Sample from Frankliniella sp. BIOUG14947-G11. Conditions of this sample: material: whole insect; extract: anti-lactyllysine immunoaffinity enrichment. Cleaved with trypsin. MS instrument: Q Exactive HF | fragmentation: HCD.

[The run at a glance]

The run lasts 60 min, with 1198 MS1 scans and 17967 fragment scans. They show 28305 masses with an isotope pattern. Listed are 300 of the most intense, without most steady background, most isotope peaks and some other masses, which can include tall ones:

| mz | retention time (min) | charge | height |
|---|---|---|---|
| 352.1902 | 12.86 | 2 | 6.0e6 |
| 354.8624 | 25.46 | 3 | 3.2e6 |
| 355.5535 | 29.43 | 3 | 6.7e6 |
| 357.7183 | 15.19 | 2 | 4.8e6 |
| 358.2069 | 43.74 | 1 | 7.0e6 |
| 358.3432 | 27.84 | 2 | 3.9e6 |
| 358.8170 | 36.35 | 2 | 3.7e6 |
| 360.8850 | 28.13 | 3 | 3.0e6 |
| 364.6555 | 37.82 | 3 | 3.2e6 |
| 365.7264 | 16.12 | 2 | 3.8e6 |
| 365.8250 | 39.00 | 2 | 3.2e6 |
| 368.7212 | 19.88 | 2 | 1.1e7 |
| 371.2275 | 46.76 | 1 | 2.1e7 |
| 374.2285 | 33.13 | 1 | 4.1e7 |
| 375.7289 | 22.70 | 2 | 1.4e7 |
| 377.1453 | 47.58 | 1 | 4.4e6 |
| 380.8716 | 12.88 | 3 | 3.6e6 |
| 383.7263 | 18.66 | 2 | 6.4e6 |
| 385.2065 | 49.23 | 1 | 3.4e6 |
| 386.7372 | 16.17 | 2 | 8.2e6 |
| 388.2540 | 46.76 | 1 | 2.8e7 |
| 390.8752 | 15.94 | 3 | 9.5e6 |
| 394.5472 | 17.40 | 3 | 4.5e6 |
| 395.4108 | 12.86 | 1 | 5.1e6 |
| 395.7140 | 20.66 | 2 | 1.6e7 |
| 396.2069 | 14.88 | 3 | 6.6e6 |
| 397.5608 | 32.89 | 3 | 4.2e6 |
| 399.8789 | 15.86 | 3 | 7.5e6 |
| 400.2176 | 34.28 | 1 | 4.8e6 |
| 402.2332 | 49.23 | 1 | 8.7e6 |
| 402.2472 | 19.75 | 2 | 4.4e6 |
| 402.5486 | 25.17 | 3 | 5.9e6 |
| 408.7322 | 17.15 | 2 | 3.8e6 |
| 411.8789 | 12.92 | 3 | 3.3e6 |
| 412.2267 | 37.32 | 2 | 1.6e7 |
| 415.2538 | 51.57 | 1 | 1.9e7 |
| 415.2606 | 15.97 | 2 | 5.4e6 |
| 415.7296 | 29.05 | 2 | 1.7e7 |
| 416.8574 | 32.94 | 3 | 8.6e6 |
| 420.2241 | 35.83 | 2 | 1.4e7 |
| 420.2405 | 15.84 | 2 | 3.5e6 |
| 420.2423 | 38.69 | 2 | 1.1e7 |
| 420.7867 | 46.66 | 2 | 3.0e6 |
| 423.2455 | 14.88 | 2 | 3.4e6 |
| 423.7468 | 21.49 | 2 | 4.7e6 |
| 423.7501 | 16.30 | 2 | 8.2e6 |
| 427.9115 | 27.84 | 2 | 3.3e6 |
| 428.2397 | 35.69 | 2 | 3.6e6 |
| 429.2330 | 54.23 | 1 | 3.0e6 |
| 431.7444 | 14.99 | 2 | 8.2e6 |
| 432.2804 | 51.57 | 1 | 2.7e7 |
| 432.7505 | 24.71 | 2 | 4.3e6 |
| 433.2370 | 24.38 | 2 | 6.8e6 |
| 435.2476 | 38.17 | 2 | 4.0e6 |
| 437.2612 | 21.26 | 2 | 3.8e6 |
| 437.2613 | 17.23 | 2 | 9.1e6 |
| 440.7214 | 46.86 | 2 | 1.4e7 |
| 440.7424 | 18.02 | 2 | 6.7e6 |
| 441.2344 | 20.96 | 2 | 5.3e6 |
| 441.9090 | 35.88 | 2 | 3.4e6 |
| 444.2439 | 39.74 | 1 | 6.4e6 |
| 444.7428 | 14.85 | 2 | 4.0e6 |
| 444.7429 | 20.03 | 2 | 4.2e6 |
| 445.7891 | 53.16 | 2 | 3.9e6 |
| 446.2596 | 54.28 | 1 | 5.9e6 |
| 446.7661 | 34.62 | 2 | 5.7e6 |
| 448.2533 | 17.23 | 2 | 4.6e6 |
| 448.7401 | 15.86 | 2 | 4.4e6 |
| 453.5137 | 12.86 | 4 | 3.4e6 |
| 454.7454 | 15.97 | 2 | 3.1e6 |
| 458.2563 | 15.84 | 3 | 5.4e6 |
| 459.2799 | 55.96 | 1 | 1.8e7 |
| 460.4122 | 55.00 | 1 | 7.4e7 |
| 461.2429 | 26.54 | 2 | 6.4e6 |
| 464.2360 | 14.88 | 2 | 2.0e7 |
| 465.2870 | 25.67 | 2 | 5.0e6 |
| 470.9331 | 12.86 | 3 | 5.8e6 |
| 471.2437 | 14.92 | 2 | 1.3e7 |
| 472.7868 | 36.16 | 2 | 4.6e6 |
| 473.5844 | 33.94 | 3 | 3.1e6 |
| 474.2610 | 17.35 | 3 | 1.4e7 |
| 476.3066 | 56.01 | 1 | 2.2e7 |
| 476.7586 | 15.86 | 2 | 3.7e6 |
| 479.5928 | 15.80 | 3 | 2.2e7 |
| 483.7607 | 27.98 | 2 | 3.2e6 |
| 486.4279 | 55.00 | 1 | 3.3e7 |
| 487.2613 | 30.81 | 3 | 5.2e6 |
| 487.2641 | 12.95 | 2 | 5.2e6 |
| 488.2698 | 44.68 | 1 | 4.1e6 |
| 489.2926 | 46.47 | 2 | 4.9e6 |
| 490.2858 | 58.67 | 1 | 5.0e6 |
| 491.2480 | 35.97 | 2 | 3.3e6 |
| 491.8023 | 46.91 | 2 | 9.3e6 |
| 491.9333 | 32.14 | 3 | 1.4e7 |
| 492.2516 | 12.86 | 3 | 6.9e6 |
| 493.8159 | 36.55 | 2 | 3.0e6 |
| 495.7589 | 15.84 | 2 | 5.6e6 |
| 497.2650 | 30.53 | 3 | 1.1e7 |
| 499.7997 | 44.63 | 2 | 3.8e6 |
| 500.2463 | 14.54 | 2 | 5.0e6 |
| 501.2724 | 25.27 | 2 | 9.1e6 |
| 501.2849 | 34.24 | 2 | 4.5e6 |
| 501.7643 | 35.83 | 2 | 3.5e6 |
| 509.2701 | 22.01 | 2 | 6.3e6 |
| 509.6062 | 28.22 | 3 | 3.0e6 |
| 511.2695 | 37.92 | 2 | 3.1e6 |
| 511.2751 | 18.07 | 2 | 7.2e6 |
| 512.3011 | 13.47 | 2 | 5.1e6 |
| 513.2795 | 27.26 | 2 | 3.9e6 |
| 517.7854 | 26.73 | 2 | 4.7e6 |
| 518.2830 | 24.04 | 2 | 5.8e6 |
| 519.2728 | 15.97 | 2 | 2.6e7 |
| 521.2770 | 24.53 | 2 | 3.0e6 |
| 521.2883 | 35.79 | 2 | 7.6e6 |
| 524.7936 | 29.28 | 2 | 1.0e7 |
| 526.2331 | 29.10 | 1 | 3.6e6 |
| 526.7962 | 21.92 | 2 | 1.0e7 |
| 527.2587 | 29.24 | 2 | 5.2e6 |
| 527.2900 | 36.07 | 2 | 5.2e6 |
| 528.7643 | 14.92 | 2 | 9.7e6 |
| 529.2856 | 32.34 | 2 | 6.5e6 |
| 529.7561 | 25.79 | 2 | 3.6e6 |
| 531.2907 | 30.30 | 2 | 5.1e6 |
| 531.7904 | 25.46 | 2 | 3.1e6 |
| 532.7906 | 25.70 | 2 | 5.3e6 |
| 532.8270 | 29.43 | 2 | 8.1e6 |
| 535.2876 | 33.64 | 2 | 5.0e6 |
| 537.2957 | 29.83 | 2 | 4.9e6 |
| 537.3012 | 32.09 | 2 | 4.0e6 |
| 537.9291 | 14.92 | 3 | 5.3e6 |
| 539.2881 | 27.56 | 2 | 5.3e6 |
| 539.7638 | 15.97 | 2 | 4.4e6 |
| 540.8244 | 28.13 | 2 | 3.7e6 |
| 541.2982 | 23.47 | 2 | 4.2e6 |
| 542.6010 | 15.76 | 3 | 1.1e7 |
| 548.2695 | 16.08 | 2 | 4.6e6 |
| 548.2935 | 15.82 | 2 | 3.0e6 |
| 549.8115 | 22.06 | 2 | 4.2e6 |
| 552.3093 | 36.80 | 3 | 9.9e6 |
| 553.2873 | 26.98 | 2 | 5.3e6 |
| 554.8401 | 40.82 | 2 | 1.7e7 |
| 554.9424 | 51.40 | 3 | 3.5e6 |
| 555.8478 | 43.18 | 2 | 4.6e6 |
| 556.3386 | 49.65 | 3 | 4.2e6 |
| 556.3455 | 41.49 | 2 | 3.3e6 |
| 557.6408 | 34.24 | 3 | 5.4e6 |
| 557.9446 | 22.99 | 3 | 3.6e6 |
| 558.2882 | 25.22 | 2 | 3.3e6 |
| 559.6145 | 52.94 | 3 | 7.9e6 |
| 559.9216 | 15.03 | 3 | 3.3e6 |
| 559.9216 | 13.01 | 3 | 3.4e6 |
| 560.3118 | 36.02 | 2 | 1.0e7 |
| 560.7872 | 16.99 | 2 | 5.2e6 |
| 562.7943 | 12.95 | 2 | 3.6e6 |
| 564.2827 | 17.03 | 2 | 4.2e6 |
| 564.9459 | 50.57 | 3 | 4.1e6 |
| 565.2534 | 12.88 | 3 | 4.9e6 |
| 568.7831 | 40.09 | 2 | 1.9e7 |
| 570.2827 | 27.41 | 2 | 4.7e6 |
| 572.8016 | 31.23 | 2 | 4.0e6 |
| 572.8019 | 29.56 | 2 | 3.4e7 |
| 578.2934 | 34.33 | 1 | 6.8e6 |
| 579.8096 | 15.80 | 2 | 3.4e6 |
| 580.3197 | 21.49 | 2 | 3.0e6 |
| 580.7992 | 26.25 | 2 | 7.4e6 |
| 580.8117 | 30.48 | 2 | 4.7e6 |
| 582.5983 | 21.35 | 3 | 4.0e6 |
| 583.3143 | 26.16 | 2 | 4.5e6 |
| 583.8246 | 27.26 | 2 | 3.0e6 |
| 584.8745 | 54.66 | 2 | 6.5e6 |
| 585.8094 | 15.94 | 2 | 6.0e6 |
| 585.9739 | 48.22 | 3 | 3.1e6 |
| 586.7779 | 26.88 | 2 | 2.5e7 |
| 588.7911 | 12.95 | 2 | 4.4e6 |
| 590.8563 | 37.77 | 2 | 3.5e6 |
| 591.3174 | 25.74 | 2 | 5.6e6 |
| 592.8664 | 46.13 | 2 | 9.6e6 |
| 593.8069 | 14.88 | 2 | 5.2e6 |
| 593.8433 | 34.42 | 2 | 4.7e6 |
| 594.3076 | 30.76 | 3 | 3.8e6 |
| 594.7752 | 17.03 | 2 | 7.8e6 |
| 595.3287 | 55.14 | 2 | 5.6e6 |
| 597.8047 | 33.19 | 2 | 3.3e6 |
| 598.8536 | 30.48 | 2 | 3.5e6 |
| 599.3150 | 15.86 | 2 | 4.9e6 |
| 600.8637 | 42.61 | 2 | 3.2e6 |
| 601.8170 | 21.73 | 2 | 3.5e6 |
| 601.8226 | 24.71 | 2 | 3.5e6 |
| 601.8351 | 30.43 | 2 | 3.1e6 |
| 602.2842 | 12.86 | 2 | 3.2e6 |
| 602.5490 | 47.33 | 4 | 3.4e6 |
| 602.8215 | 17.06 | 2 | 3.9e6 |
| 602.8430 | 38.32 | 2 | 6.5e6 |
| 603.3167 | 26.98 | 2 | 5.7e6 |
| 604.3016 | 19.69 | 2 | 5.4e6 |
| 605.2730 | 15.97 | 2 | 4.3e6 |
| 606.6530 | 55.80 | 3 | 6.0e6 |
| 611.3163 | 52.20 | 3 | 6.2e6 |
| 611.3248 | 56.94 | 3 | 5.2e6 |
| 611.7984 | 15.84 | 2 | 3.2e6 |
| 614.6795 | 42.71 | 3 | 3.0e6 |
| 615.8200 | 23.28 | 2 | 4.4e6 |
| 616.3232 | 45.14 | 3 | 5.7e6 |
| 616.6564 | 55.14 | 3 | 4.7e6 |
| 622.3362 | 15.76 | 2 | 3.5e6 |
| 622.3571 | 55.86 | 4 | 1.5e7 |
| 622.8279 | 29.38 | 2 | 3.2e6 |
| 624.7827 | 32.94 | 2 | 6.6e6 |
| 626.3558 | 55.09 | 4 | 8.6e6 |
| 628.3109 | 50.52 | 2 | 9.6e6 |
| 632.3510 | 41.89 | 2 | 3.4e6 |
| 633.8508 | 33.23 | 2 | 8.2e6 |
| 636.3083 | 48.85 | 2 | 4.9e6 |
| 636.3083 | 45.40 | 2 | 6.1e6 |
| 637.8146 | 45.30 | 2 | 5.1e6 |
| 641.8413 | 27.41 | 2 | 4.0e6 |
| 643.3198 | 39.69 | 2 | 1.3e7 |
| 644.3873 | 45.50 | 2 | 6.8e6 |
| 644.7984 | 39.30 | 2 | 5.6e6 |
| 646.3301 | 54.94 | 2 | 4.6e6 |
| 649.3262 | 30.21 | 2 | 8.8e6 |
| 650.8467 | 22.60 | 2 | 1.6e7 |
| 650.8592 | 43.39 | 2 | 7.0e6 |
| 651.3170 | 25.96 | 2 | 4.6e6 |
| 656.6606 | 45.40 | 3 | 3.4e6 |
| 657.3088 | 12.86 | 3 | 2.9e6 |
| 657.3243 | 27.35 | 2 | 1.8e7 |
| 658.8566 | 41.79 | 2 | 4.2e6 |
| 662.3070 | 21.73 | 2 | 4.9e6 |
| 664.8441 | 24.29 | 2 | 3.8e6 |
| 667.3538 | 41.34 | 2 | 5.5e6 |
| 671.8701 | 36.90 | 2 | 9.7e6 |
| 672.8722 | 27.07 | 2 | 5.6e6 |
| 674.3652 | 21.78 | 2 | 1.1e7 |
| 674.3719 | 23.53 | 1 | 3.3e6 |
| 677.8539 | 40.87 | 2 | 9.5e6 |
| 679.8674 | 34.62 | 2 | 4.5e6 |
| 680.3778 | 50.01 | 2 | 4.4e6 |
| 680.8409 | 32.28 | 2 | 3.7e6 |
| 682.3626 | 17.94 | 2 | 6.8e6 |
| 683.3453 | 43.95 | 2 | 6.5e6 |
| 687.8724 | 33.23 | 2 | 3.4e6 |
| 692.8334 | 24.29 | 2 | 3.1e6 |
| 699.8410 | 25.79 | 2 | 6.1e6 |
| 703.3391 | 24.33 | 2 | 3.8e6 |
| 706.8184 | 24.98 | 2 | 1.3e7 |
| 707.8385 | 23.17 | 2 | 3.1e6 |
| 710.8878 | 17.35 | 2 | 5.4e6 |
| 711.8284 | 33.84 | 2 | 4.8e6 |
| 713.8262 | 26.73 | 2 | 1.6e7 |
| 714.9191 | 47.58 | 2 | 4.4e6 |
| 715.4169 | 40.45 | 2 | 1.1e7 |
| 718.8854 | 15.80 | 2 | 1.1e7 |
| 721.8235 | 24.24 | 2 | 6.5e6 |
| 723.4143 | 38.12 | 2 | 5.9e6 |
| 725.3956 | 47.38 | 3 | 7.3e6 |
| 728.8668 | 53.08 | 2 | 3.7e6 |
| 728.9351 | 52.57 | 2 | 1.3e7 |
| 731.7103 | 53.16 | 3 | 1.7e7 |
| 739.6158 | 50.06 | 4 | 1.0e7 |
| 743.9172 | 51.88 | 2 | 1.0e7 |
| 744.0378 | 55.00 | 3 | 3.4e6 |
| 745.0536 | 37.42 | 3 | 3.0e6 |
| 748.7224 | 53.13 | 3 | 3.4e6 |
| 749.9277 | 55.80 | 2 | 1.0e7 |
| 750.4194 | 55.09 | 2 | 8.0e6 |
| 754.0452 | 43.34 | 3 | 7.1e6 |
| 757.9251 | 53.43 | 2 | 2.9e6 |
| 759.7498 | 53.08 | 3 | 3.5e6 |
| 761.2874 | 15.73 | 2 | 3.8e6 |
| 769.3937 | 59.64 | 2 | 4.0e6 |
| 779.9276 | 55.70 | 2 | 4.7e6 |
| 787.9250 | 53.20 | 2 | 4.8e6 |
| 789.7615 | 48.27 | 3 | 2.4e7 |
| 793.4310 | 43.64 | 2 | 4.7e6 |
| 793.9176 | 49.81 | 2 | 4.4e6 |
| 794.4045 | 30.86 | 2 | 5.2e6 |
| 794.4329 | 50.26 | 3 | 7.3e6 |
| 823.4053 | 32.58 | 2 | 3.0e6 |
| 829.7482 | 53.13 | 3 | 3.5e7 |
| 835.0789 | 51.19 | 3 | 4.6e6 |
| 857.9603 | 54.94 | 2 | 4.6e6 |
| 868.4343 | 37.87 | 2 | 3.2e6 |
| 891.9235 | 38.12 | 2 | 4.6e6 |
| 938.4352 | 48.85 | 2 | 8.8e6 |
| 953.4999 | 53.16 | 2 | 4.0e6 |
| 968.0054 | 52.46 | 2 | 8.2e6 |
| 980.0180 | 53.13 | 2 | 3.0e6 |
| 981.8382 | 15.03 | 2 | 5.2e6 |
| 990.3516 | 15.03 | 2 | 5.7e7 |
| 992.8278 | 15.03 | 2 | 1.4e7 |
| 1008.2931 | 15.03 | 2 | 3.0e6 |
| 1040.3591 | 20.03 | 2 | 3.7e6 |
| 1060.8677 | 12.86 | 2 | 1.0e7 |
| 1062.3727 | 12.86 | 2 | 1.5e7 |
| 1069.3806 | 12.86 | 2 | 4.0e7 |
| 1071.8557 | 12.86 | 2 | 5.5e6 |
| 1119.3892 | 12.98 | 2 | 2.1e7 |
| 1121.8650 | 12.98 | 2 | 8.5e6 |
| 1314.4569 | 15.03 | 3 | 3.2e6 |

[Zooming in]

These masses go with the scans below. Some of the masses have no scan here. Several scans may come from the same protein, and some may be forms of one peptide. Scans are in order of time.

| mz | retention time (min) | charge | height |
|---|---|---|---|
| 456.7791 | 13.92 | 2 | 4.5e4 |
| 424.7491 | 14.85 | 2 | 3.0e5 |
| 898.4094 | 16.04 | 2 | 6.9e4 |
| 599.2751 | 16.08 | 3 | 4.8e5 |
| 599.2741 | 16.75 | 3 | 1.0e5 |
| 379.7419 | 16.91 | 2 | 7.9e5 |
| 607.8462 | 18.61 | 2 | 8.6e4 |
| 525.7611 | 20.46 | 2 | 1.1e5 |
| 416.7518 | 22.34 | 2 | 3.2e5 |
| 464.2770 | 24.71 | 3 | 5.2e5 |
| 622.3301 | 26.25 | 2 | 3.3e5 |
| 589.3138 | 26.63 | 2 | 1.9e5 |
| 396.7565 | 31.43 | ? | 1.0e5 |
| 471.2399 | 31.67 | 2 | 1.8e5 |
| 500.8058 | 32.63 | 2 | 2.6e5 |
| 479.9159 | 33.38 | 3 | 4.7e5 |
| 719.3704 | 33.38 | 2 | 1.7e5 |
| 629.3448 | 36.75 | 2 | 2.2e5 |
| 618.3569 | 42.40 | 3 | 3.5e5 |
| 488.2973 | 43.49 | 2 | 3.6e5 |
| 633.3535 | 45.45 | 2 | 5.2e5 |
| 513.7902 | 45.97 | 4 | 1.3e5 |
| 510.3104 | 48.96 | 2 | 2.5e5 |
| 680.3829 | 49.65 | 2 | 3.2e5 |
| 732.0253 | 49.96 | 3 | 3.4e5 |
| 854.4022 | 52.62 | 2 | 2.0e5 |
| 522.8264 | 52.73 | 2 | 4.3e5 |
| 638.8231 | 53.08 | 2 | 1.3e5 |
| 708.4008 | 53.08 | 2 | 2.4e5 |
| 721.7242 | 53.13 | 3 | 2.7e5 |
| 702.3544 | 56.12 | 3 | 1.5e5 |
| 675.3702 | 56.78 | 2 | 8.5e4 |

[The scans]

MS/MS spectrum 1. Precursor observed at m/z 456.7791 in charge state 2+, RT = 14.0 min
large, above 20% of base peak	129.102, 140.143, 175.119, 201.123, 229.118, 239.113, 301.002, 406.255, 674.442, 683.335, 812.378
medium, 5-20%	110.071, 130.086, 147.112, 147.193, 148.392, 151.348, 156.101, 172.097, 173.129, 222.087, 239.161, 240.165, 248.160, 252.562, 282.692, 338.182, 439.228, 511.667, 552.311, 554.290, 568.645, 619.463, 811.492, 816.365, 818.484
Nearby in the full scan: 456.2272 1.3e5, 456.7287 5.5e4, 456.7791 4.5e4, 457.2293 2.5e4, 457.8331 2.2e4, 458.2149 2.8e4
Peak assignments: y(1) +K (147.112); y(2) +T (248.160); y(5) +K[Lactyl]LI (674.442); y(6)++ +H (406.255); b(2) +TH (239.113); b(3) +K[Lactyl] (439.228); b(4) +L (552.311); y(1)-H2O (129.102); y(1)-NH3 (130.086); imm H (110.071)
Putative peptide: THK[Lactyl]LITK
Reliability: 90%
Protein: Uncharacterized protein LOC113208044 (LOC113208044, A0A6J1SMV1, Frankliniella occidentalis)

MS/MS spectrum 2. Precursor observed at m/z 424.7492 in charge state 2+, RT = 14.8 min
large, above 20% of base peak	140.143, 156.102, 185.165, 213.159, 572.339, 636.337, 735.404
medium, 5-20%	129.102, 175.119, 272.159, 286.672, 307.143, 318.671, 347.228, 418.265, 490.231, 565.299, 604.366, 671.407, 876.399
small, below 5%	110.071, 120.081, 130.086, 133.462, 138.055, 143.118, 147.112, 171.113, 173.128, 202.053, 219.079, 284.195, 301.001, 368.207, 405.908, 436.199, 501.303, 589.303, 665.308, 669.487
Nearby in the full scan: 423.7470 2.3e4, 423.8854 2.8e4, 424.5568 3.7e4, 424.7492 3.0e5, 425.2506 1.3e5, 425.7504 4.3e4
Peak assignments: y(1) +K (147.112); y(2) +K[Lactyl] (347.228); y(3) +A (418.265); y(4) +M[Oxidation] (565.299); y(5) +A (636.337); y(5)++ (318.671); y(6) +V (735.404); y(6)++ (368.207); b(2) +IV (213.159); b(3) +A (284.195); y(1)-H2O (129.102); y(1)-NH3 (130.086); y(4)-CH4SO (501.303); y(5)-CH4SO (572.339); y(5)-CH4SO++ (286.672); y(6)-CH4SO (671.407); a(2) (185.165); int(VA-CO) (143.118); int(VA) (171.113); int(AM[Oxidation]) (219.079); int(AK[Lactyl]) (272.159); int(AM[Oxidation]AK[Lactyl]) (490.231)
Putative peptide: IVAM[Oxidation]AK[Lactyl]K
Reliability: 90%
Protein: Aldo-keto reductase family 1 member B1 (LOC113211961, A0A6J1SZR3, Frankliniella occidentalis)

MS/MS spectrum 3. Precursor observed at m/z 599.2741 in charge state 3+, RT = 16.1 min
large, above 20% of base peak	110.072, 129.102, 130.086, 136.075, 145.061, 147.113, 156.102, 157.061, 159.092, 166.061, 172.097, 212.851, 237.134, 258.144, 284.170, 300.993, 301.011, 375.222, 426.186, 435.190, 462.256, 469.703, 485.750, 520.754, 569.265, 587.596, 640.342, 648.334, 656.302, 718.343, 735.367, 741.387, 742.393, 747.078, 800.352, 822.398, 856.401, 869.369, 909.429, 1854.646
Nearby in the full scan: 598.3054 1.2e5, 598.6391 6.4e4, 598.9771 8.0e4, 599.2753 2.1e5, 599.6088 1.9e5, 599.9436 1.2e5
Peak assignments: y(1) +K (147.113); y(3) +VE (375.222); y(4) +S (462.256); y(5) +W (648.334); y(6) +S (735.367); y(7) +S (822.398); y(8) +S (909.429); b(2) +SG (145.061); b(5) +K[Lactyl]HS (569.265); b(6) +S (656.302); b(8) +SG (800.352); y(1)-H2O (129.102); y(1)-NH3 (130.086); y(2)-H2O (258.144); y(6)-NH3 (718.343); b(9)-H2O (869.369); b(9)-H2O++ (435.190); imm H (110.072); imm W (159.092)
Putative peptide: SGK[Lactyl]HSSSGSSSSWSVEK
Reliability: 90%
Protein: Vitellogenin-1 (KUF71_014470, A0AAE1HSX5, Frankliniella fusca)

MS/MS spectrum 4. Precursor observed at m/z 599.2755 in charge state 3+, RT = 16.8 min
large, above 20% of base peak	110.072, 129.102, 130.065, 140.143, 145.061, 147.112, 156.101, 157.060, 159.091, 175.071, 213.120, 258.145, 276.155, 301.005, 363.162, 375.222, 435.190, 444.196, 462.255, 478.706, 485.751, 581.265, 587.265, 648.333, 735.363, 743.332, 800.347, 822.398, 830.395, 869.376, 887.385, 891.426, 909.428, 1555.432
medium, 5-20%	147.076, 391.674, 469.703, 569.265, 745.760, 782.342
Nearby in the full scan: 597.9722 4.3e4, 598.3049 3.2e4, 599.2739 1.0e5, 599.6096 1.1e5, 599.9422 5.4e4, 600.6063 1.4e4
Same precursor as scan 3. Shared peaks include scan 3's b(8), y(1), y(3), y(4), y(5), y(6), y(7) and y(8).
Peak assignments: y(1) +K (147.112); y(2) +E (276.155); y(3) +V (375.222); y(4) +S (462.255); y(5) +W (648.333); y(6) +S (735.363); y(7) +S (822.398); y(8) +S (909.428); b(2) +SG (145.061); b(5) +K[Lactyl]HS (569.265); b(7) +SS (743.332); b(8) +G (800.347); b(9) +S (887.385); b(9)++ (444.196); y(1)-H2O (129.102); y(2)-H2O (258.145); y(8)-H2O (891.426); b(7)-H2O++ (363.162); b(8)-H2O (782.342); b(8)-H2O++ (391.674); b(9)-H2O (869.376); b(9)-H2O++ (435.190); b(10)-H2O++ (478.706); int(SS-CO) (147.076); int(SS-H2O) (157.060); int(SS) (175.071); imm H (110.072); imm W (159.091)
Putative peptide: SGK[Lactyl]HSSSGSSSSWSVEK
Reliability: 90%
Protein: Vitellogenin-1 (KUF71_014470, A0AAE1HSX5, Frankliniella fusca)

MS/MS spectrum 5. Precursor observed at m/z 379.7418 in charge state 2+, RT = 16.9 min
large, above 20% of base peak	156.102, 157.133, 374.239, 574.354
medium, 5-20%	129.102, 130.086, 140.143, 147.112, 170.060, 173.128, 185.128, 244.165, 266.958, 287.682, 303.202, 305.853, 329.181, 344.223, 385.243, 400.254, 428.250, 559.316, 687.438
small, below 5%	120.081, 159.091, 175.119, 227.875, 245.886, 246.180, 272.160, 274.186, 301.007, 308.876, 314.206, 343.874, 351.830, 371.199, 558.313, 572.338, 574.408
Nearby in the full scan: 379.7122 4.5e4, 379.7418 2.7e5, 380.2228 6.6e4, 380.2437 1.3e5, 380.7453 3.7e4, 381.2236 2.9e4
Peak assignments: y(1) +K (147.112); y(2) +V (246.180); y(3) +G (303.202); y(4) +A (374.239); y(5) +K[Lactyl] (574.354); y(5)++ (287.682); y(6) +L (687.438); y(6)++ (344.223); b(2) +AL (185.128); b(3) +K[Lactyl] (385.243); y(1)-H2O (129.102); y(1)-NH3 (130.086); a(2) (157.133); int(K[Lactyl]A-CO) (244.165); int(K[Lactyl]A) (272.160); int(LK[Lactyl]) (314.206); int(K[Lactyl]AG) (329.181); int(K[Lactyl]AGV) (428.250)
Putative peptide: ALK[Lactyl]AGVK
Reliability: 90%
Protein: Aminopeptidase W07G4.4 isoform X2 (LOC113210881, A0A6J1SZU3, Frankliniella occidentalis)

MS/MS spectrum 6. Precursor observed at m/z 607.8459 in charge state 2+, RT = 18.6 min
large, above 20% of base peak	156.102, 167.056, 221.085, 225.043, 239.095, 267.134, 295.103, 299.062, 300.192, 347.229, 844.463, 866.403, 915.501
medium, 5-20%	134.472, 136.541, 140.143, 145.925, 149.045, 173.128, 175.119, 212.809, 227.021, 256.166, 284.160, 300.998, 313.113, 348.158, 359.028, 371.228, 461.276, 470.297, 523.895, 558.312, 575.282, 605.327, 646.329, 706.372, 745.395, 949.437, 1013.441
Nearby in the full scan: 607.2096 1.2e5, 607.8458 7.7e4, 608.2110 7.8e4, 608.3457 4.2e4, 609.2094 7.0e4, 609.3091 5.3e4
Peak assignments: y(1) +R (175.119); y(5) (646.329); y(6) +V (745.395); y(7) +V (844.463); y(8) +A (915.501); y(9)++ +K[Lactyl] (558.312); b(2) +VK[Lactyl] (300.192); b(3) +A (371.228); b(4) +V (470.297)
Putative peptide: VK[Lactyl]AVVQQSQR
Reliability: 90%
Protein: Spectrin beta chain (LOC113203990, A0A9C6XBU1, Frankliniella occidentalis)

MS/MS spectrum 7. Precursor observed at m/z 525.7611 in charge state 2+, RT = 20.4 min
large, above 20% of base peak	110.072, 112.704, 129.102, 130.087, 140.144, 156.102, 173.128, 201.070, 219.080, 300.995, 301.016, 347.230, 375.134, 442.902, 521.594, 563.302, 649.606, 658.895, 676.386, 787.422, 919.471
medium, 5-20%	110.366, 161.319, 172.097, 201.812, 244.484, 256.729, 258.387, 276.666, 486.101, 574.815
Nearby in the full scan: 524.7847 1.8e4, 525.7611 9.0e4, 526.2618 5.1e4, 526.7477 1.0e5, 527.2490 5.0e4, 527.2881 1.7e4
Peak assignments: y(2) +K[Lactyl]K (347.230); y(4) +SE (563.302); y(5) +I (676.386); y(7) +DQ (919.471); b(3) +MDQ (375.134); y(1)-H2O (129.102); y(1)-NH3 (130.087); y(6)-NH3 (787.422); a(2) (219.080)
Putative peptide: MDQISEK[Lactyl]K
Reliability: 90%
Protein: Spectrin beta chain (LOC113203990, A0A9C6XBU1, Frankliniella occidentalis)

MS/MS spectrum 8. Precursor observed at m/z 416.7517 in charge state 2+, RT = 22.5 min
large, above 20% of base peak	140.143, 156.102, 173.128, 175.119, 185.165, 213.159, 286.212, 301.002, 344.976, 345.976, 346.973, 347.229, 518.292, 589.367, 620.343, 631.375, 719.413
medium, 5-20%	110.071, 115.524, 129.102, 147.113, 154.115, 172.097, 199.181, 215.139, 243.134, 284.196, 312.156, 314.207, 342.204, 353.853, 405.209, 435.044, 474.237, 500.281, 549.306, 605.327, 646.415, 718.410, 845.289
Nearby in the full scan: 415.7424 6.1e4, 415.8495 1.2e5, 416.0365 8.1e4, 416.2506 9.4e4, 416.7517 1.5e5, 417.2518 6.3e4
Relative to scan 2, this peptide measures about 15.99 Da lighter. Shared peaks include scan 2's b(2), b(3), y(1) and y(2). Shifted by that mass: scan 2's y(4) to 549.306, y(5) to 620.343, y(6) to 719.413.
Peak assignments: y(1) +K (147.113); y(2) +K[Lactyl] (347.229); y(4) +MA (549.306); y(5) +A (620.343); y(6) +V (719.413); b(2) +IV (213.159); b(3) +A (284.196); y(1)-H2O (129.102); a(2) (185.165); int(AMAK[Lactyl]) (474.237)
Putative peptide: IVAMAK[Lactyl]K
Reliability: 90%
Protein: Aldo-keto reductase family 1 member B1 (LOC113211961, A0A6J1SZR3, Frankliniella occidentalis)

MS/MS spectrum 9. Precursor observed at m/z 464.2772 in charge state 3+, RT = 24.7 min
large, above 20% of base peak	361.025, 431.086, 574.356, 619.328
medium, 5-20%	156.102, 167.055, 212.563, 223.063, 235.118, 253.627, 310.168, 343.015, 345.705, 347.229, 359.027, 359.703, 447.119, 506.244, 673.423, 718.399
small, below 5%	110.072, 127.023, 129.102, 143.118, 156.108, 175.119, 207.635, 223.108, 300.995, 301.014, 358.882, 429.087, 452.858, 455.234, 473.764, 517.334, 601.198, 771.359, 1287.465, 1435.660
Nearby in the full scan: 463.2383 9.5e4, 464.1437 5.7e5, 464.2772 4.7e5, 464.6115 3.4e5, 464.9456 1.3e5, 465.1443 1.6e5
Peak assignments: y(2) +K[Lactyl]K (347.229); y(4) +AV (517.334); y(5) +G (574.356); y(6) +V (673.423); b(4) (506.244); b(4)++ (253.627); b(5) +L (619.328); b(5)++ (310.168); b(6) +V (718.399); b(6)++ (359.703); y(1)-H2O (129.102); imm H (110.072)
Putative peptide: HRPDLVVGAVK[Lactyl]K
Reliability: 75%
Alternative assignments: HRPDLVVGAVKK[Lactyl] - 10%
Protein: Aldo-keto reductase family 1 member B1 (LOC113211961, A0A6J1SZR3, Frankliniella occidentalis)

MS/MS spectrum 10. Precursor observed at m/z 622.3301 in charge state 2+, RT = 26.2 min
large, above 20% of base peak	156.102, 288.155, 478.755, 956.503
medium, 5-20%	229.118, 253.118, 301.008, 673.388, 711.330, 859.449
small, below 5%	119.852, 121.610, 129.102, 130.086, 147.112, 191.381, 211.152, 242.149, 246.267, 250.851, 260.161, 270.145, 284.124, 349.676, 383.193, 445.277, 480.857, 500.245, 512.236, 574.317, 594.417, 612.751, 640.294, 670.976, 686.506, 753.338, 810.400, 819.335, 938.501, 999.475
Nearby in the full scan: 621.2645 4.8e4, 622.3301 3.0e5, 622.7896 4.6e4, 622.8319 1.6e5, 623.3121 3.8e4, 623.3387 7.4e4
Peak assignments: y(1) +K (147.112); y(4) +QAV (445.277); y(5) +E (574.317); y(6) +V (673.388); y(8) +GE (859.449); y(9) +P (956.503); y(9)++ (478.755); b(2) +SK[Lactyl] (288.155); y(1)-H2O (129.102); y(1)-NH3 (130.086); y(9)-H2O (938.501); b(2)-H2O (270.145); a(2) (260.161); int(EV) (229.118); int(PGE) (284.124); int(PGEV) (383.193); int(PGEVE) (512.236); int(PGEVEQ) (640.294)
Putative peptide: SK[Lactyl]PGEVEQAVK
Reliability: 90%
Protein: Aldo-keto reductase family 1 member B1 (LOC113211961, A0A6J1SZR3, Frankliniella occidentalis)

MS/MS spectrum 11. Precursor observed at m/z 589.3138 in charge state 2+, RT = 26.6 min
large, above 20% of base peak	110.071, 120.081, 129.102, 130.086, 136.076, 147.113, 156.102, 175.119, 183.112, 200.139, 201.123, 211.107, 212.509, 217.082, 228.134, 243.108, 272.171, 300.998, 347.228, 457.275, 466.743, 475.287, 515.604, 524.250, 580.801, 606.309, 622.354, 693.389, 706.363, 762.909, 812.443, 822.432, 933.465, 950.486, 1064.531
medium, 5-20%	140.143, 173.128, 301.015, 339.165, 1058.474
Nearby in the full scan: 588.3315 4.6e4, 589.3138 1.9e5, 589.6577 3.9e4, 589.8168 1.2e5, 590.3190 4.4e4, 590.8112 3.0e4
Peak assignments: y(1) +K (147.113); y(2) +K[Lactyl] (347.228); y(3) +Q (475.287); y(4) +F (622.354); y(5) +A (693.389); y(6) +E (822.432); y(7) +Q (950.486); y(8) +N (1064.531); b(2) +LN (228.134); y(1)-H2O (129.102); y(1)-NH3 (130.086); y(3)-H2O (457.275); y(7)-NH3 (933.465); y(7)-H2O++ (466.743); b(2)-NH3 (211.107); b(3)-NH3 (339.165); a(2) (200.139); precursor-NH3++ (580.801); int(NQ) (243.108); imm F (120.081)
Putative peptide: LNQEAFQK[Lactyl]K
Reliability: 90%
Protein: Dihydrolipoyllysine-residue succinyltransferase component of 2-oxoglutarate dehydrogenase complex, mitochondrial (LOC113213820, A0A6J1T5C4, Frankliniella occidentalis)

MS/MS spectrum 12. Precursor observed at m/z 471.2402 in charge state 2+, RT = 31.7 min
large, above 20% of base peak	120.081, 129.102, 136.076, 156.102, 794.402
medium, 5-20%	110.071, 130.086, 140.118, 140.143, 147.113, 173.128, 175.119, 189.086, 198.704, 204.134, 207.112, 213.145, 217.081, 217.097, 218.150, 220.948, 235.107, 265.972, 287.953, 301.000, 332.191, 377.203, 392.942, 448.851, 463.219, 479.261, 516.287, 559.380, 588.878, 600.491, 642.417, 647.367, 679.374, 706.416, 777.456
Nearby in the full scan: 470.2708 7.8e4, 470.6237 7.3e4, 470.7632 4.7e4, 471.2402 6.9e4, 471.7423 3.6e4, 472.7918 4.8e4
Peak assignments: y(1) +K (147.113); y(2) +A (218.150); y(3) +N (332.191); y(4) +F (479.261); y(5) +K[Lactyl] (679.374); y(6) +D (794.402); b(3) +FDK[Lactyl] (463.219); y(1)-H2O (129.102); y(1)-NH3 (130.086); a(2) (235.107); imm F (120.081)
Putative peptide: FDK[Lactyl]FNAK
Reliability: 90%
Protein: AMP deaminase (LOC113204600, A0A9C6X7A6, Frankliniella occidentalis)

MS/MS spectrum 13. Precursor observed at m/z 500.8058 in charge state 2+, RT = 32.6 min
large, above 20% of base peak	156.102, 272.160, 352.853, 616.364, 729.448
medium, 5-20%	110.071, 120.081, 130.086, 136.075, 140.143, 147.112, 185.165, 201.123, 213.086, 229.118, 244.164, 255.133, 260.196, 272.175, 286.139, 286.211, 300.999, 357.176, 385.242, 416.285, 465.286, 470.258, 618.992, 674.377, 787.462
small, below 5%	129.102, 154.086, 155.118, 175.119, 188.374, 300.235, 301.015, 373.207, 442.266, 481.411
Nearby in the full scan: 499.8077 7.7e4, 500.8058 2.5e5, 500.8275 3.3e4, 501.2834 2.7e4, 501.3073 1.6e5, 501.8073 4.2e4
Peak assignments: y(1) +K (147.112); y(2) +I (260.196); y(4) +GV (416.285); y(6) +AE (616.364); y(7) +I (729.448); y(8)++ +K[Lactyl] (465.286); b(2) +AK[Lactyl] (272.160); b(3) +I (385.242); y(1)-H2O (129.102); y(1)-NH3 (130.086); b(2)-NH3 (255.133); a(2) (244.164); int(EGV) (286.139); int(AEGV) (357.176)
Putative peptide: AK[Lactyl]IAEGVIK
Reliability: 75%
Protein: Aldo-keto reductase family 1 member B1 (LOC113211961, A0A6J1SZR3, Frankliniella occidentalis), if the peptide is right

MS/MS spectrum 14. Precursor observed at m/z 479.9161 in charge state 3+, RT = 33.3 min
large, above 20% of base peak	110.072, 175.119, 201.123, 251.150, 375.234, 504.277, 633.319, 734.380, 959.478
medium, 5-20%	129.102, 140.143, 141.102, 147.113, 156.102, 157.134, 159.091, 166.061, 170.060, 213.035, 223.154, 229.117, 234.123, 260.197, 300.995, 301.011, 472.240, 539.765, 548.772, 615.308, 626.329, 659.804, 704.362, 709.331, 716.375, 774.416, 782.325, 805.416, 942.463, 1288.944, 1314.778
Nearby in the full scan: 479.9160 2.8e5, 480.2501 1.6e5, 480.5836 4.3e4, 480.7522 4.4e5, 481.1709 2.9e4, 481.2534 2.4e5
Peak assignments: y(1) +R (175.119); y(2) +K[Lactyl] (375.234); y(3) +E (504.277); y(4) +E (633.319); y(5) +A (704.362); y(8) +PSA (959.478); y(9)++ +H (548.772); b(2) +DL (229.117); b(7) (734.380); b(8) +A (805.416); y(4)-H2O (615.308); y(9)-H2O++ (539.765); b(7)-H2O (716.375); a(2) (201.123); int(LH-CO) (223.154); int(LH) (251.150); imm H (110.072)
Putative peptide: DLLHPSAAEEK[Lactyl]R
Reliability: 90%
Protein: 40S ribosomal protein S27 (LOC113212118, A0A6J1SZ12, Frankliniella occidentalis)

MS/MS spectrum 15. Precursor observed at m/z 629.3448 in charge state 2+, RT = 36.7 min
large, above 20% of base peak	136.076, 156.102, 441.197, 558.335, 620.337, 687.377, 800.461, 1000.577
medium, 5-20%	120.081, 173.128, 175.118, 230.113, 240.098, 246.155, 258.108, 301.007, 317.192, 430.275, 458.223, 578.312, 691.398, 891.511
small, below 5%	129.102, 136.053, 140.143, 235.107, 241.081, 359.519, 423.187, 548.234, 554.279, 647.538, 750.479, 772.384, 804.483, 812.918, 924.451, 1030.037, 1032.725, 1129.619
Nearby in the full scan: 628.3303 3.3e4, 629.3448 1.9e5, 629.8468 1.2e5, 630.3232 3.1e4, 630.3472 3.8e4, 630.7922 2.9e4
Peak assignments: y(1) +R (175.118); y(2) +A (246.155); y(3) +A (317.192); y(4) +L (430.275); y(5) +Q (558.335); y(6) +E (687.377); y(7) +L (800.461); y(8) +K[Lactyl] (1000.577); y(9) +E (1129.619); b(2) +QE (258.108); b(3) +K[Lactyl] (458.223); b(2)-H2O (240.098); b(2)-NH3 (241.081); b(3)-NH3 (441.197); b(4)-NH3 (554.279); a(2) (230.113); precursor-H2O++ (620.337)
Putative peptide: QEK[Lactyl]LEQLAAR
Reliability: 90%
Protein: Spectrin beta chain (LOC113203990, A0A9C6XBU1, Frankliniella occidentalis)

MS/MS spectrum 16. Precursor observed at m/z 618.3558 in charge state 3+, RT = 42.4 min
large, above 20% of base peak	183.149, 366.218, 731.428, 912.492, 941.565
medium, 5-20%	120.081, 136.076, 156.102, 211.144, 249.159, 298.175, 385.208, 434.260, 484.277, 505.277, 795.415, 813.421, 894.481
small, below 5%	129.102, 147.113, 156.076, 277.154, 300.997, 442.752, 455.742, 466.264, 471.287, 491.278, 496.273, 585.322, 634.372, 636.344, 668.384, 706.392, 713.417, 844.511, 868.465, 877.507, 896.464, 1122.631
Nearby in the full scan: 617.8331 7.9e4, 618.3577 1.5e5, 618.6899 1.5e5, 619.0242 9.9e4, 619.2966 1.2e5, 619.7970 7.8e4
Peak assignments: y(1) +K (147.113); y(4) +SVT (434.260); y(5) +K[Lactyl] (634.372); y(6) +P (731.428); y(6)++ (366.218); y(7) +I (844.511); y(8) +P (941.565); y(8)++ (471.287); y(12)++ (668.384); b(2) +YL (277.154); b(7) (813.421); b(8) +V (912.492); b(9)++ +P (505.277); b(10) +I (1122.631); y(1)-H2O (129.102); y(6)-H2O (713.417); b(7)-H2O (795.415); b(8)-H2O (894.481); b(9)-H2O++ (496.273); a(2) (249.159); int(PI-CO) (183.149); int(PI) (211.144); int(PK[Lactyl]) (298.175); int(PK[Lactyl]S) (385.208); int(PK[Lactyl]SV) (484.277); int(PK[Lactyl]SVT) (585.322); imm Y (136.076)
Putative peptide: YLIQHGTVPIPK[Lactyl]SVTK
Reliability: 90%
Protein: Aldo-keto reductase family 1 member B1 (LOC113211961, A0A6J1SZR3, Frankliniella occidentalis)

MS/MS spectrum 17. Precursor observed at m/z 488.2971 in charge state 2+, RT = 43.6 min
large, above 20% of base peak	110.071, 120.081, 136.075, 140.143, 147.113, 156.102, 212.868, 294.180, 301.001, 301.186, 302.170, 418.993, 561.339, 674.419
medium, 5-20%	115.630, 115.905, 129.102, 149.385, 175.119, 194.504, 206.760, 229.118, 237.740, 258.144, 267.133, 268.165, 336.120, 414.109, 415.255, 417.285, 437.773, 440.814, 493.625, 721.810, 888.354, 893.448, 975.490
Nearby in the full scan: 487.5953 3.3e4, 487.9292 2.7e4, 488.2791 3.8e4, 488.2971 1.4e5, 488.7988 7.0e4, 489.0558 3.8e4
Peak assignments: y(1) +K (147.113); y(2) +F (294.180); y(5) +PAV (561.339); y(6) +I (674.419); y(7)++ +K[Lactyl] (437.773); b(2) +TK[Lactyl] (302.170); b(3) +I (415.255); y(1)-H2O (129.102); int(PAV) (268.165); imm F (120.081)
Putative peptide: TK[Lactyl]IPAVFK
Reliability: 90%
Protein: Beta-lactoglobulin (LGB, P02754, Bos taurus), a common contaminant

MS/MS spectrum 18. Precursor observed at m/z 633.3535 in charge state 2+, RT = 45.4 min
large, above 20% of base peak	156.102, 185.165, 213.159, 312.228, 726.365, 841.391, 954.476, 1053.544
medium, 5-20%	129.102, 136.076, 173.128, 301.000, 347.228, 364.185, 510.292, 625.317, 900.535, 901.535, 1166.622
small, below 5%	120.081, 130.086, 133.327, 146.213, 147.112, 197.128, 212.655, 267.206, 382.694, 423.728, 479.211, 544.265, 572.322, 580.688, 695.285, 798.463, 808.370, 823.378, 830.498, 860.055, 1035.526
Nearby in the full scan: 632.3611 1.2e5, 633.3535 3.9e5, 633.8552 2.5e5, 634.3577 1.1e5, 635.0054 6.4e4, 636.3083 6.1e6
Peak assignments: y(1) +K (147.112); y(2) +K[Lactyl] (347.228); y(3) +Y (510.292); y(4) +D (625.317); y(5) +T (726.365); y(6) +D (841.391); y(7) +L (954.476); y(8) +V (1053.544); y(9) +L (1166.622); b(2) +VL (213.159); b(3) +V (312.228); y(1)-H2O (129.102); y(1)-NH3 (130.086); y(6)-H2O (823.378); y(8)-H2O (1035.526); a(2) (185.165); int(YK[Lactyl]) (364.185); int(DYK[Lactyl]) (479.211); imm Y (136.076)
Putative peptide: VLVLDTDYK[Lactyl]K
Reliability: 90%
Protein: Beta-lactoglobulin (LGB, P02754, Bos taurus), a common contaminant

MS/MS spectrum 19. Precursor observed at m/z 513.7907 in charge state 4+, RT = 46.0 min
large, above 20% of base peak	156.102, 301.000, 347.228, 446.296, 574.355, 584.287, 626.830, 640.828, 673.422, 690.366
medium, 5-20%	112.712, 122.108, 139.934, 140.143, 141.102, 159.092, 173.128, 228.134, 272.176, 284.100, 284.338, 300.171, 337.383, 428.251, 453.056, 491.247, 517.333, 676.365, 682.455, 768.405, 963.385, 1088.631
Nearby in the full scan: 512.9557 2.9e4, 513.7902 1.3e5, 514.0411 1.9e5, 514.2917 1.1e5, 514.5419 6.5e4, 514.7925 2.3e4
Peak assignments: y(2) +KK[Lactyl] (347.228); y(3) +V (446.296); y(4) +A (517.333); y(5) +G (574.355); y(6) +V (673.422); b(2) +LW (300.171); b(9)++ (584.287); b(10)++ +L (640.828); b(11)++ +V (690.366); b(13)++ +VG (768.405); a(2) (272.176); int(VGA) (228.134); imm W (159.092)
Putative peptide: LWNTFHRPDLVVGAVKK[Lactyl]
Reliability: 50%
Alternative assignments: LWNTFHRPDLVVGAVK[Lactyl]K - 35%
Protein: Aldo-keto reductase family 1 member B1 (LOC113211961, A0A6J1SZR3, Frankliniella occidentalis)

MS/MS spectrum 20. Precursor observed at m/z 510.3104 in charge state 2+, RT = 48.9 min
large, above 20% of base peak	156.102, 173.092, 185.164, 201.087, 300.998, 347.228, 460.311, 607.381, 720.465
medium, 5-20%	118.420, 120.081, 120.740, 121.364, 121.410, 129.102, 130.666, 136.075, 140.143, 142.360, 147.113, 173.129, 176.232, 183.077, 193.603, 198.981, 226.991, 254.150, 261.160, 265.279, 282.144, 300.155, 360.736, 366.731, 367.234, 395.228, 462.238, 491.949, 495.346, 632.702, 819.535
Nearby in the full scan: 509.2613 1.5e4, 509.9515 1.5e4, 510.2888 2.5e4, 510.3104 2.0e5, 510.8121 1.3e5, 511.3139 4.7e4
Peak assignments: y(1) +K (147.113); y(2) +K[Lactyl] (347.228); y(3) +L (460.311); y(4) +F (607.381); y(5) +L (720.465); y(5)++ (360.736); y(6) +V (819.535); b(2) +EA (201.087); b(3) +V (300.155); y(1)-H2O (129.102); b(2)-H2O (183.077); b(3)-H2O (282.144); b(4)-H2O (395.228); a(2) (173.092); int(LF) (261.160); imm F (120.081)
Putative peptide: EAVLFLK[Lactyl]K
Reliability: 90%
Protein: Dihydrolipoyllysine-residue succinyltransferase component of 2-oxoglutarate dehydrogenase complex, mitochondrial (LOC113213820, A0A6J1T5C4, Frankliniella occidentalis)

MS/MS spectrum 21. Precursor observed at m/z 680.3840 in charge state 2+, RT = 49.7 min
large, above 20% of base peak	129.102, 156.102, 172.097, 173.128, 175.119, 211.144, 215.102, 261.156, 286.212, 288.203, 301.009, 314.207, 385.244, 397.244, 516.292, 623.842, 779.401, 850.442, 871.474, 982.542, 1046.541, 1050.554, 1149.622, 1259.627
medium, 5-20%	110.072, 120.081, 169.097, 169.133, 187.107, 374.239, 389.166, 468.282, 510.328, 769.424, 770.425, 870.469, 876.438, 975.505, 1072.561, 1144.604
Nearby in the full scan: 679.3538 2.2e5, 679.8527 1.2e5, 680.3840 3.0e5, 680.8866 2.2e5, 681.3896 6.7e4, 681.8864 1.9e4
Peak assignments: y(1) +R (175.119); y(2) +I (288.203); y(6) (779.401); y(7) +A (850.442); y(8) +K[Lactyl] (1050.554); y(9) +V (1149.622); y(10)++ +P (623.842); b(2) +LP (211.144); b(4) +VK[Lactyl] (510.328); b(9) (1072.561); int(PVK[Lactyl]) (397.244); int(PVK[Lactyl]A) (468.282); imm F (120.081)
Putative peptide: LPVK[Lactyl]AQFTDIR
Reliability: 90%
Protein: NADH dehydrogenase [ubiquinone] 1 alpha subcomplex subunit 10, mitochondrial (LOC113211368, A0A6J1SXB8, Frankliniella occidentalis)

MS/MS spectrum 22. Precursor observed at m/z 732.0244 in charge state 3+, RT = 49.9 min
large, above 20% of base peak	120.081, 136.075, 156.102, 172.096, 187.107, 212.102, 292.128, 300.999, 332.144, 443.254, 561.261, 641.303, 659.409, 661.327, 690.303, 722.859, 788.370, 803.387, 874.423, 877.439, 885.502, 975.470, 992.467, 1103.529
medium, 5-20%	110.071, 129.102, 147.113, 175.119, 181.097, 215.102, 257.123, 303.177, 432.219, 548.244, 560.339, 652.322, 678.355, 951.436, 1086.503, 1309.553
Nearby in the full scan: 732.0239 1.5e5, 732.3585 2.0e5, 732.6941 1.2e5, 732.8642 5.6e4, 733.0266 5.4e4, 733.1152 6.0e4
Peak assignments: y(1) +K (147.113); y(5) (560.339); y(6) +V (659.409); y(8) +PE (885.502); y(8)++ (443.254); b(4)++ (212.102); b(6) +AF (641.303); b(7) +F (788.370); b(8) +Y (951.436); b(11) +DNE (1309.553); y(1)-H2O (129.102); imm H (110.071); imm F (120.081); imm Y (136.075)
Putative peptide: HIDGAFFYDNEPEVGK[Lactyl]GVK
Reliability: 40%
Protein: a variant or close relative of Aldo-keto reductase family 1 member B1 (LOC113211961, A0A6J1SZR3, Frankliniella occidentalis), if the peptide is right

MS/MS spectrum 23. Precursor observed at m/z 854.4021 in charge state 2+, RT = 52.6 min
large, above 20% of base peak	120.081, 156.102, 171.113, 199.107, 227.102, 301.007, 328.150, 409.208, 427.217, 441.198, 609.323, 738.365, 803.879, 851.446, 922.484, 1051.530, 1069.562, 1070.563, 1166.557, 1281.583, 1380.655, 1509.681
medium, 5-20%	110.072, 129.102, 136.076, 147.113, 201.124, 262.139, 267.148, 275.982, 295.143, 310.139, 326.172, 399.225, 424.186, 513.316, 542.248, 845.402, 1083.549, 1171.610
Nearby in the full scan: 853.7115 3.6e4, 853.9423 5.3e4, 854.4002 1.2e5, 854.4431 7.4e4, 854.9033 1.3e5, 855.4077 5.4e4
Peak assignments: y(1) +K (147.113); y(2) +D (262.139); y(3) +F (409.208); y(4) +K[Lactyl] (609.323); y(5) +E (738.365); y(6) +L (851.446); y(7) +A (922.484); y(8) +E (1051.530); y(9) +D (1166.557); y(10) +D (1281.583); y(11) +V (1380.655); y(12) +E (1509.681); y(13)++ +P (803.879); b(2) +TP (199.107); b(3) +E (328.150); b(4) +V (427.217); b(5) +D (542.248); y(1)-H2O (129.102); b(3)-H2O (310.139); a(2) (171.113); a(4) (399.225); precursor-H2O++ (845.402); int(PE) (227.102); int(PEV) (326.172); int(PEVD) (441.198); imm F (120.081)
Putative peptide: TPEVDDEALEK[Lactyl]FDK
Reliability: 90%
Protein: Beta-lactoglobulin (LGB, P02754, Bos taurus), a common contaminant

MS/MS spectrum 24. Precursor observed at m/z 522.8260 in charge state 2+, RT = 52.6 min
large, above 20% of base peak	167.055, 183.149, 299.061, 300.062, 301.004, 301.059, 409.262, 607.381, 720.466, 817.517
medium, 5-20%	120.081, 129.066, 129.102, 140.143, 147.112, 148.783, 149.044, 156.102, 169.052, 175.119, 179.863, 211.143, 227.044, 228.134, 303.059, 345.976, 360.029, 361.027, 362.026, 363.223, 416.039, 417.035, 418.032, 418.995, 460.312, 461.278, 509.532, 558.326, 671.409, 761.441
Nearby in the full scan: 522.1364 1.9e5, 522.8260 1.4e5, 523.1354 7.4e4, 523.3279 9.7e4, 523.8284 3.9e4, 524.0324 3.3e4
Peak assignments: y(1) +K (147.112); y(3) +K[Lactyl]L (460.312); y(4) +F (607.381); y(5) +L (720.466); y(6) +P (817.517); y(6)++ (409.262); b(2) +AG (129.066); b(3) +V (228.134); y(1)-H2O (129.102); int(PL-CO) (183.149); int(PL) (211.143); int(LFK[Lactyl]) (461.278); int(PLFK[Lactyl]) (558.326); int(PLFK[Lactyl]L) (671.409); imm F (120.081)
Putative peptide: AGVPLFK[Lactyl]LK
Reliability: 90%
Protein: Dihydrolipoyllysine-residue succinyltransferase component of 2-oxoglutarate dehydrogenase complex, mitochondrial (LOC113213820, A0A6J1T5C4, Frankliniella occidentalis)

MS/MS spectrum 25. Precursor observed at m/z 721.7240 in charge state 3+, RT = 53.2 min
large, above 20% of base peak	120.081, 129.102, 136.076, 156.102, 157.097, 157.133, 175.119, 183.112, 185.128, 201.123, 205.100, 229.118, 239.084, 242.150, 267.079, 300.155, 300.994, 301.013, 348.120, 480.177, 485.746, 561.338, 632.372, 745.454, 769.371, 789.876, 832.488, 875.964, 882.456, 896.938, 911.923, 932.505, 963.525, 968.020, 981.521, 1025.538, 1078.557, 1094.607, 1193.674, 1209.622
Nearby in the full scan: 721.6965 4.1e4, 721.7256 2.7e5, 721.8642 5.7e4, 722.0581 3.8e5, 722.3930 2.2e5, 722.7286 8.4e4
Peak assignments: y(6) (769.371); y(7) +L (882.456); y(8) +V (981.521); y(9) +L (1094.607); y(10) +V (1193.674); y(14)++ (875.964); y(15)++ +L (932.505); y(16)++ +A (968.020); y(17)++ +D (1025.538); b(2) +ID (229.118); b(3) +A (300.155); b(8)++ (485.746); y(1)-H2O (129.102); a(2) (201.123); int(AL-CO) (157.133); int(AL) (185.128); imm Y (136.076)
Putative peptide: IDALNENK[Lactyl]VLVLDTDYKK
Reliability: 90%
Protein: Beta-lactoglobulin (LGB, P02754, Bos taurus), a common contaminant

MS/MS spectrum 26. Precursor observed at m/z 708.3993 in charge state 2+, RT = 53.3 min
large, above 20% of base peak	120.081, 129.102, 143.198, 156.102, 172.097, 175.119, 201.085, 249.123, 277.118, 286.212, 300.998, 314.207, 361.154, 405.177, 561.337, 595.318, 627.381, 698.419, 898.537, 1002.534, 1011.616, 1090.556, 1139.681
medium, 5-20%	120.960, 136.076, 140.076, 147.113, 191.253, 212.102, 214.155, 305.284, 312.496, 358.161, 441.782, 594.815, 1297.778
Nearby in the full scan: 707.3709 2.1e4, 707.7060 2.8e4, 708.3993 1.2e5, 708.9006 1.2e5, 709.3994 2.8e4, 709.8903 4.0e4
Peak assignments: y(1) +R (175.119); y(5) (627.381); y(6) +A (698.419); y(7) +K[Lactyl] (898.537); y(8) +I (1011.616); y(9) +Q (1139.681); b(2) +FE (277.118); b(3) +Q (405.177); y(9)-H2O++ (561.337); a(2) (249.123); int(IK[Lactyl]-CO) (286.212); int(IK[Lactyl]) (314.207); imm F (120.081)
Putative peptide: FEQIK[Lactyl]APLLER
Reliability: 90%
Protein: Spectrin beta chain (LOC113203990, A0A9C6XBU1, Frankliniella occidentalis)

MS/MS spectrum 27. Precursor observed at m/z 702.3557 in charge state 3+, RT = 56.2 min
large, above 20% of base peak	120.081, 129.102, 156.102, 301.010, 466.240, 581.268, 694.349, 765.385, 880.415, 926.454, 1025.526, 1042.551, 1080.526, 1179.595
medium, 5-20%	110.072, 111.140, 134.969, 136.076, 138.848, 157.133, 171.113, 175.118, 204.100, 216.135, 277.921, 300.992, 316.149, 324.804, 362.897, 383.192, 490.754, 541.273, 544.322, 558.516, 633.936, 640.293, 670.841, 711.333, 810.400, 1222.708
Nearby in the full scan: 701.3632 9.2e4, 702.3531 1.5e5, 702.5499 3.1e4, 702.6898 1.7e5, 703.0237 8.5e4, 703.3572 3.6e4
Peak assignments: y(1) +R (175.118); y(4) +AGY (466.240); y(5) +D (581.268); y(6) +I (694.349); y(7) +A (765.385); y(7)++ (383.192); y(8) +D (880.415); y(9) +K[Lactyl] (1080.526); y(10) +V (1179.595); b(2) +SK (216.135); b(9) (926.454); b(10) +V (1025.526); b(12)++ +K[Lactyl]D (670.841); int(AV) (171.113); int(K[Lactyl]D) (316.149); int(PGEVEQ) (640.293); imm Y (136.076)
Putative peptide: SKPGEVEQAVK[Lactyl]DAIDAGYR
Reliability: 90%
Protein: Aldo-keto reductase family 1 member B1 (LOC113211961, A0A6J1SZR3, Frankliniella occidentalis)

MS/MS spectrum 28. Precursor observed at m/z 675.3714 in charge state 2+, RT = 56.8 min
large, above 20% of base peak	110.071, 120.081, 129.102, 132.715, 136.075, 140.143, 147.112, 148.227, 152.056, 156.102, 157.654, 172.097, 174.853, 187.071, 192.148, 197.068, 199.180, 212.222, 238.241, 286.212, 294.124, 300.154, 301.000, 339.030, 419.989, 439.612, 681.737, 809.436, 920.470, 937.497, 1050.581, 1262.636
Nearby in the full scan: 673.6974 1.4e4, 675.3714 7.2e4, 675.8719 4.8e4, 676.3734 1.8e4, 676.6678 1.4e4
Peak assignments: y(1) +K (147.112); y(6) (809.436); y(7) +Q (937.497); y(8) +I (1050.581); b(2) +AD (187.071); b(3) +L (300.154); y(1)-H2O (129.102); y(7)-NH3 (920.470); imm F (120.081)
Putative peptide: ADLIQFDK[Lactyl]LSK
Reliability: 90%
Protein: Spectrin beta chain (LOC113203990, A0A9C6XBU1, Frankliniella occidentalis)

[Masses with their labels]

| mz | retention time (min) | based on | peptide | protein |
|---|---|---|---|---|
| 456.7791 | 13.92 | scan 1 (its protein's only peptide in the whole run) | THK[Lactyl]LITK | Uncharacterized protein LOC113208044 (A0A6J1SMV1) (rests on one peptide) |
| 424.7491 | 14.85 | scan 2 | IVAM[Oxidation]AK[Lactyl]K | Aldo-keto reductase family 1 member B1 (A0A6J1SZR3) |
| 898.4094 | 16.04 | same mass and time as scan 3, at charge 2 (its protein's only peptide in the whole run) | SGK[Lactyl]HSSSGSSSSWSVEK | Vitellogenin-1 (A0AAE1HSX5) (rests on one peptide) |
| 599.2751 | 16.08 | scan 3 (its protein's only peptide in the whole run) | SGK[Lactyl]HSSSGSSSSWSVEK | Vitellogenin-1 (A0AAE1HSX5) (rests on one peptide) |
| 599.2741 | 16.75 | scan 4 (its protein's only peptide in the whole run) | SGK[Lactyl]HSSSGSSSSWSVEK | Vitellogenin-1 (A0AAE1HSX5) (rests on one peptide) |
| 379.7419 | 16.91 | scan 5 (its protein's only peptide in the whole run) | ALK[Lactyl]AGVK | Aminopeptidase W07G4.4 isoform X2 (A0A6J1SZU3) (rests on one peptide) |
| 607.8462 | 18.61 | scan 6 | VK[Lactyl]AVVQQSQR | Spectrin beta chain (A0A9C6XBU1) |
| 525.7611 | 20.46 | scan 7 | MDQISEK[Lactyl]K | Spectrin beta chain (A0A9C6XBU1) |
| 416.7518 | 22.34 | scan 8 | IVAMAK[Lactyl]K | Aldo-keto reductase family 1 member B1 (A0A6J1SZR3) |
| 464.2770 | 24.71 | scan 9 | HRPDLVVGAVK[Lactyl]K (site uncertain) | Aldo-keto reductase family 1 member B1 (A0A6J1SZR3) |
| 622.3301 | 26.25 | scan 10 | SK[Lactyl]PGEVEQAVK | Aldo-keto reductase family 1 member B1 (A0A6J1SZR3) |
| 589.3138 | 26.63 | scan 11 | LNQEAFQK[Lactyl]K | Dihydrolipoyllysine-residue succinyltransferase component of 2-oxoglutarate dehydrogenase complex, mitochondrial (A0A6J1T5C4) |
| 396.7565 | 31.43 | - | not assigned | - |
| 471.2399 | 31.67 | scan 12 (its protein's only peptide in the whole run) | FDK[Lactyl]FNAK | AMP deaminase (A0A9C6X7A6) (rests on one peptide) |
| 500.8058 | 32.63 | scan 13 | AK[Lactyl]IAEGVIK (uncertain) | Aldo-keto reductase family 1 member B1 (A0A6J1SZR3), if the peptide is right |
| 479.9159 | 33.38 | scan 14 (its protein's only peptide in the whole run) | DLLHPSAAEEK[Lactyl]R | 40S ribosomal protein S27 (A0A6J1SZ12) (rests on one peptide) |
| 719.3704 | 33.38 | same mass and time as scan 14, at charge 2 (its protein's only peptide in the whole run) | DLLHPSAAEEK[Lactyl]R | 40S ribosomal protein S27 (A0A6J1SZ12) (rests on one peptide) |
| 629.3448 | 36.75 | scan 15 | QEK[Lactyl]LEQLAAR | Spectrin beta chain (A0A9C6XBU1) |
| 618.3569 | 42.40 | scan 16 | YLIQHGTVPIPK[Lactyl]SVTK | Aldo-keto reductase family 1 member B1 (A0A6J1SZR3) |
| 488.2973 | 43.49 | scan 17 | TK[Lactyl]IPAVFK | LGB of Bos taurus, a contaminant |
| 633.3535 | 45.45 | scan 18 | VLVLDTDYK[Lactyl]K | LGB of Bos taurus, a contaminant |
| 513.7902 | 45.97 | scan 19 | LWNTFHRPDLVVGAVKK[Lactyl] (site uncertain) | Aldo-keto reductase family 1 member B1 (A0A6J1SZR3) |
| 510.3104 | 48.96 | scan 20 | EAVLFLK[Lactyl]K | Dihydrolipoyllysine-residue succinyltransferase component of 2-oxoglutarate dehydrogenase complex, mitochondrial (A0A6J1T5C4) |
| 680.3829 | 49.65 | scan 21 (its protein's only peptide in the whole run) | LPVK[Lactyl]AQFTDIR | NADH dehydrogenase [ubiquinone] 1 alpha subcomplex subunit 10, mitochondrial (A0A6J1SXB8) (rests on one peptide) |
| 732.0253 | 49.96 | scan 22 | HIDGAFFYDNEPEVGK[Lactyl]GVK (only a guess) | a variant or close relative of Aldo-keto reductase family 1 member B1 (A0A6J1SZR3), if the peptide is right |
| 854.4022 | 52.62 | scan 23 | TPEVDDEALEK[Lactyl]FDK | LGB of Bos taurus, a contaminant |
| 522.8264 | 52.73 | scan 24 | AGVPLFK[Lactyl]LK | Dihydrolipoyllysine-residue succinyltransferase component of 2-oxoglutarate dehydrogenase complex, mitochondrial (A0A6J1T5C4) |
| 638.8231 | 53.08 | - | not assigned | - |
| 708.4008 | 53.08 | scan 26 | FEQIK[Lactyl]APLLER | Spectrin beta chain (A0A9C6XBU1) |
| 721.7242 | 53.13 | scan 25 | IDALNENK[Lactyl]VLVLDTDYKK | LGB of Bos taurus, a contaminant |
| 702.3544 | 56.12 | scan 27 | SKPGEVEQAVK[Lactyl]DAIDAGYR | Aldo-keto reductase family 1 member B1 (A0A6J1SZR3) |
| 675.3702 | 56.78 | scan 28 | ADLIQFDK[Lactyl]LSK | Spectrin beta chain (A0A9C6XBU1) |

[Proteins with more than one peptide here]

- Scans 2, 8, 9, 10, 16, 19 and 27: 6 peptides of Aldo-keto reductase family 1 member B1 (LOC113211961, A0A6J1SZR3, Frankliniella occidentalis). These scans cover residues 26-44, 82-98, 235-241 and 253-268 of its 317 residues. Scans 13 and 22 may belong here too.
- Scans 6, 7, 15, 26 and 28: 5 peptides of Spectrin beta chain (LOC113203990, A0A9C6XBU1, Frankliniella occidentalis). These scans cover residues 211-221, 411-420, 578-587, 1455-1462 and 1469-1479 of its 2410 residues.
- Scans 11, 20 and 24: 3 peptides of Dihydrolipoyllysine-residue succinyltransferase component of 2-oxoglutarate dehydrogenase complex, mitochondrial (LOC113213820, A0A6J1T5C4, Frankliniella occidentalis). These scans cover residues 150-158, 295-303 and 459-466 of its 481 residues.
- Scans 17, 18, 23 and 25: 4 peptides of Beta-lactoglobulin (LGB, P02754, Bos taurus), a common contaminant. These scans cover residues 92-117 and 141-154 of its 178 residues.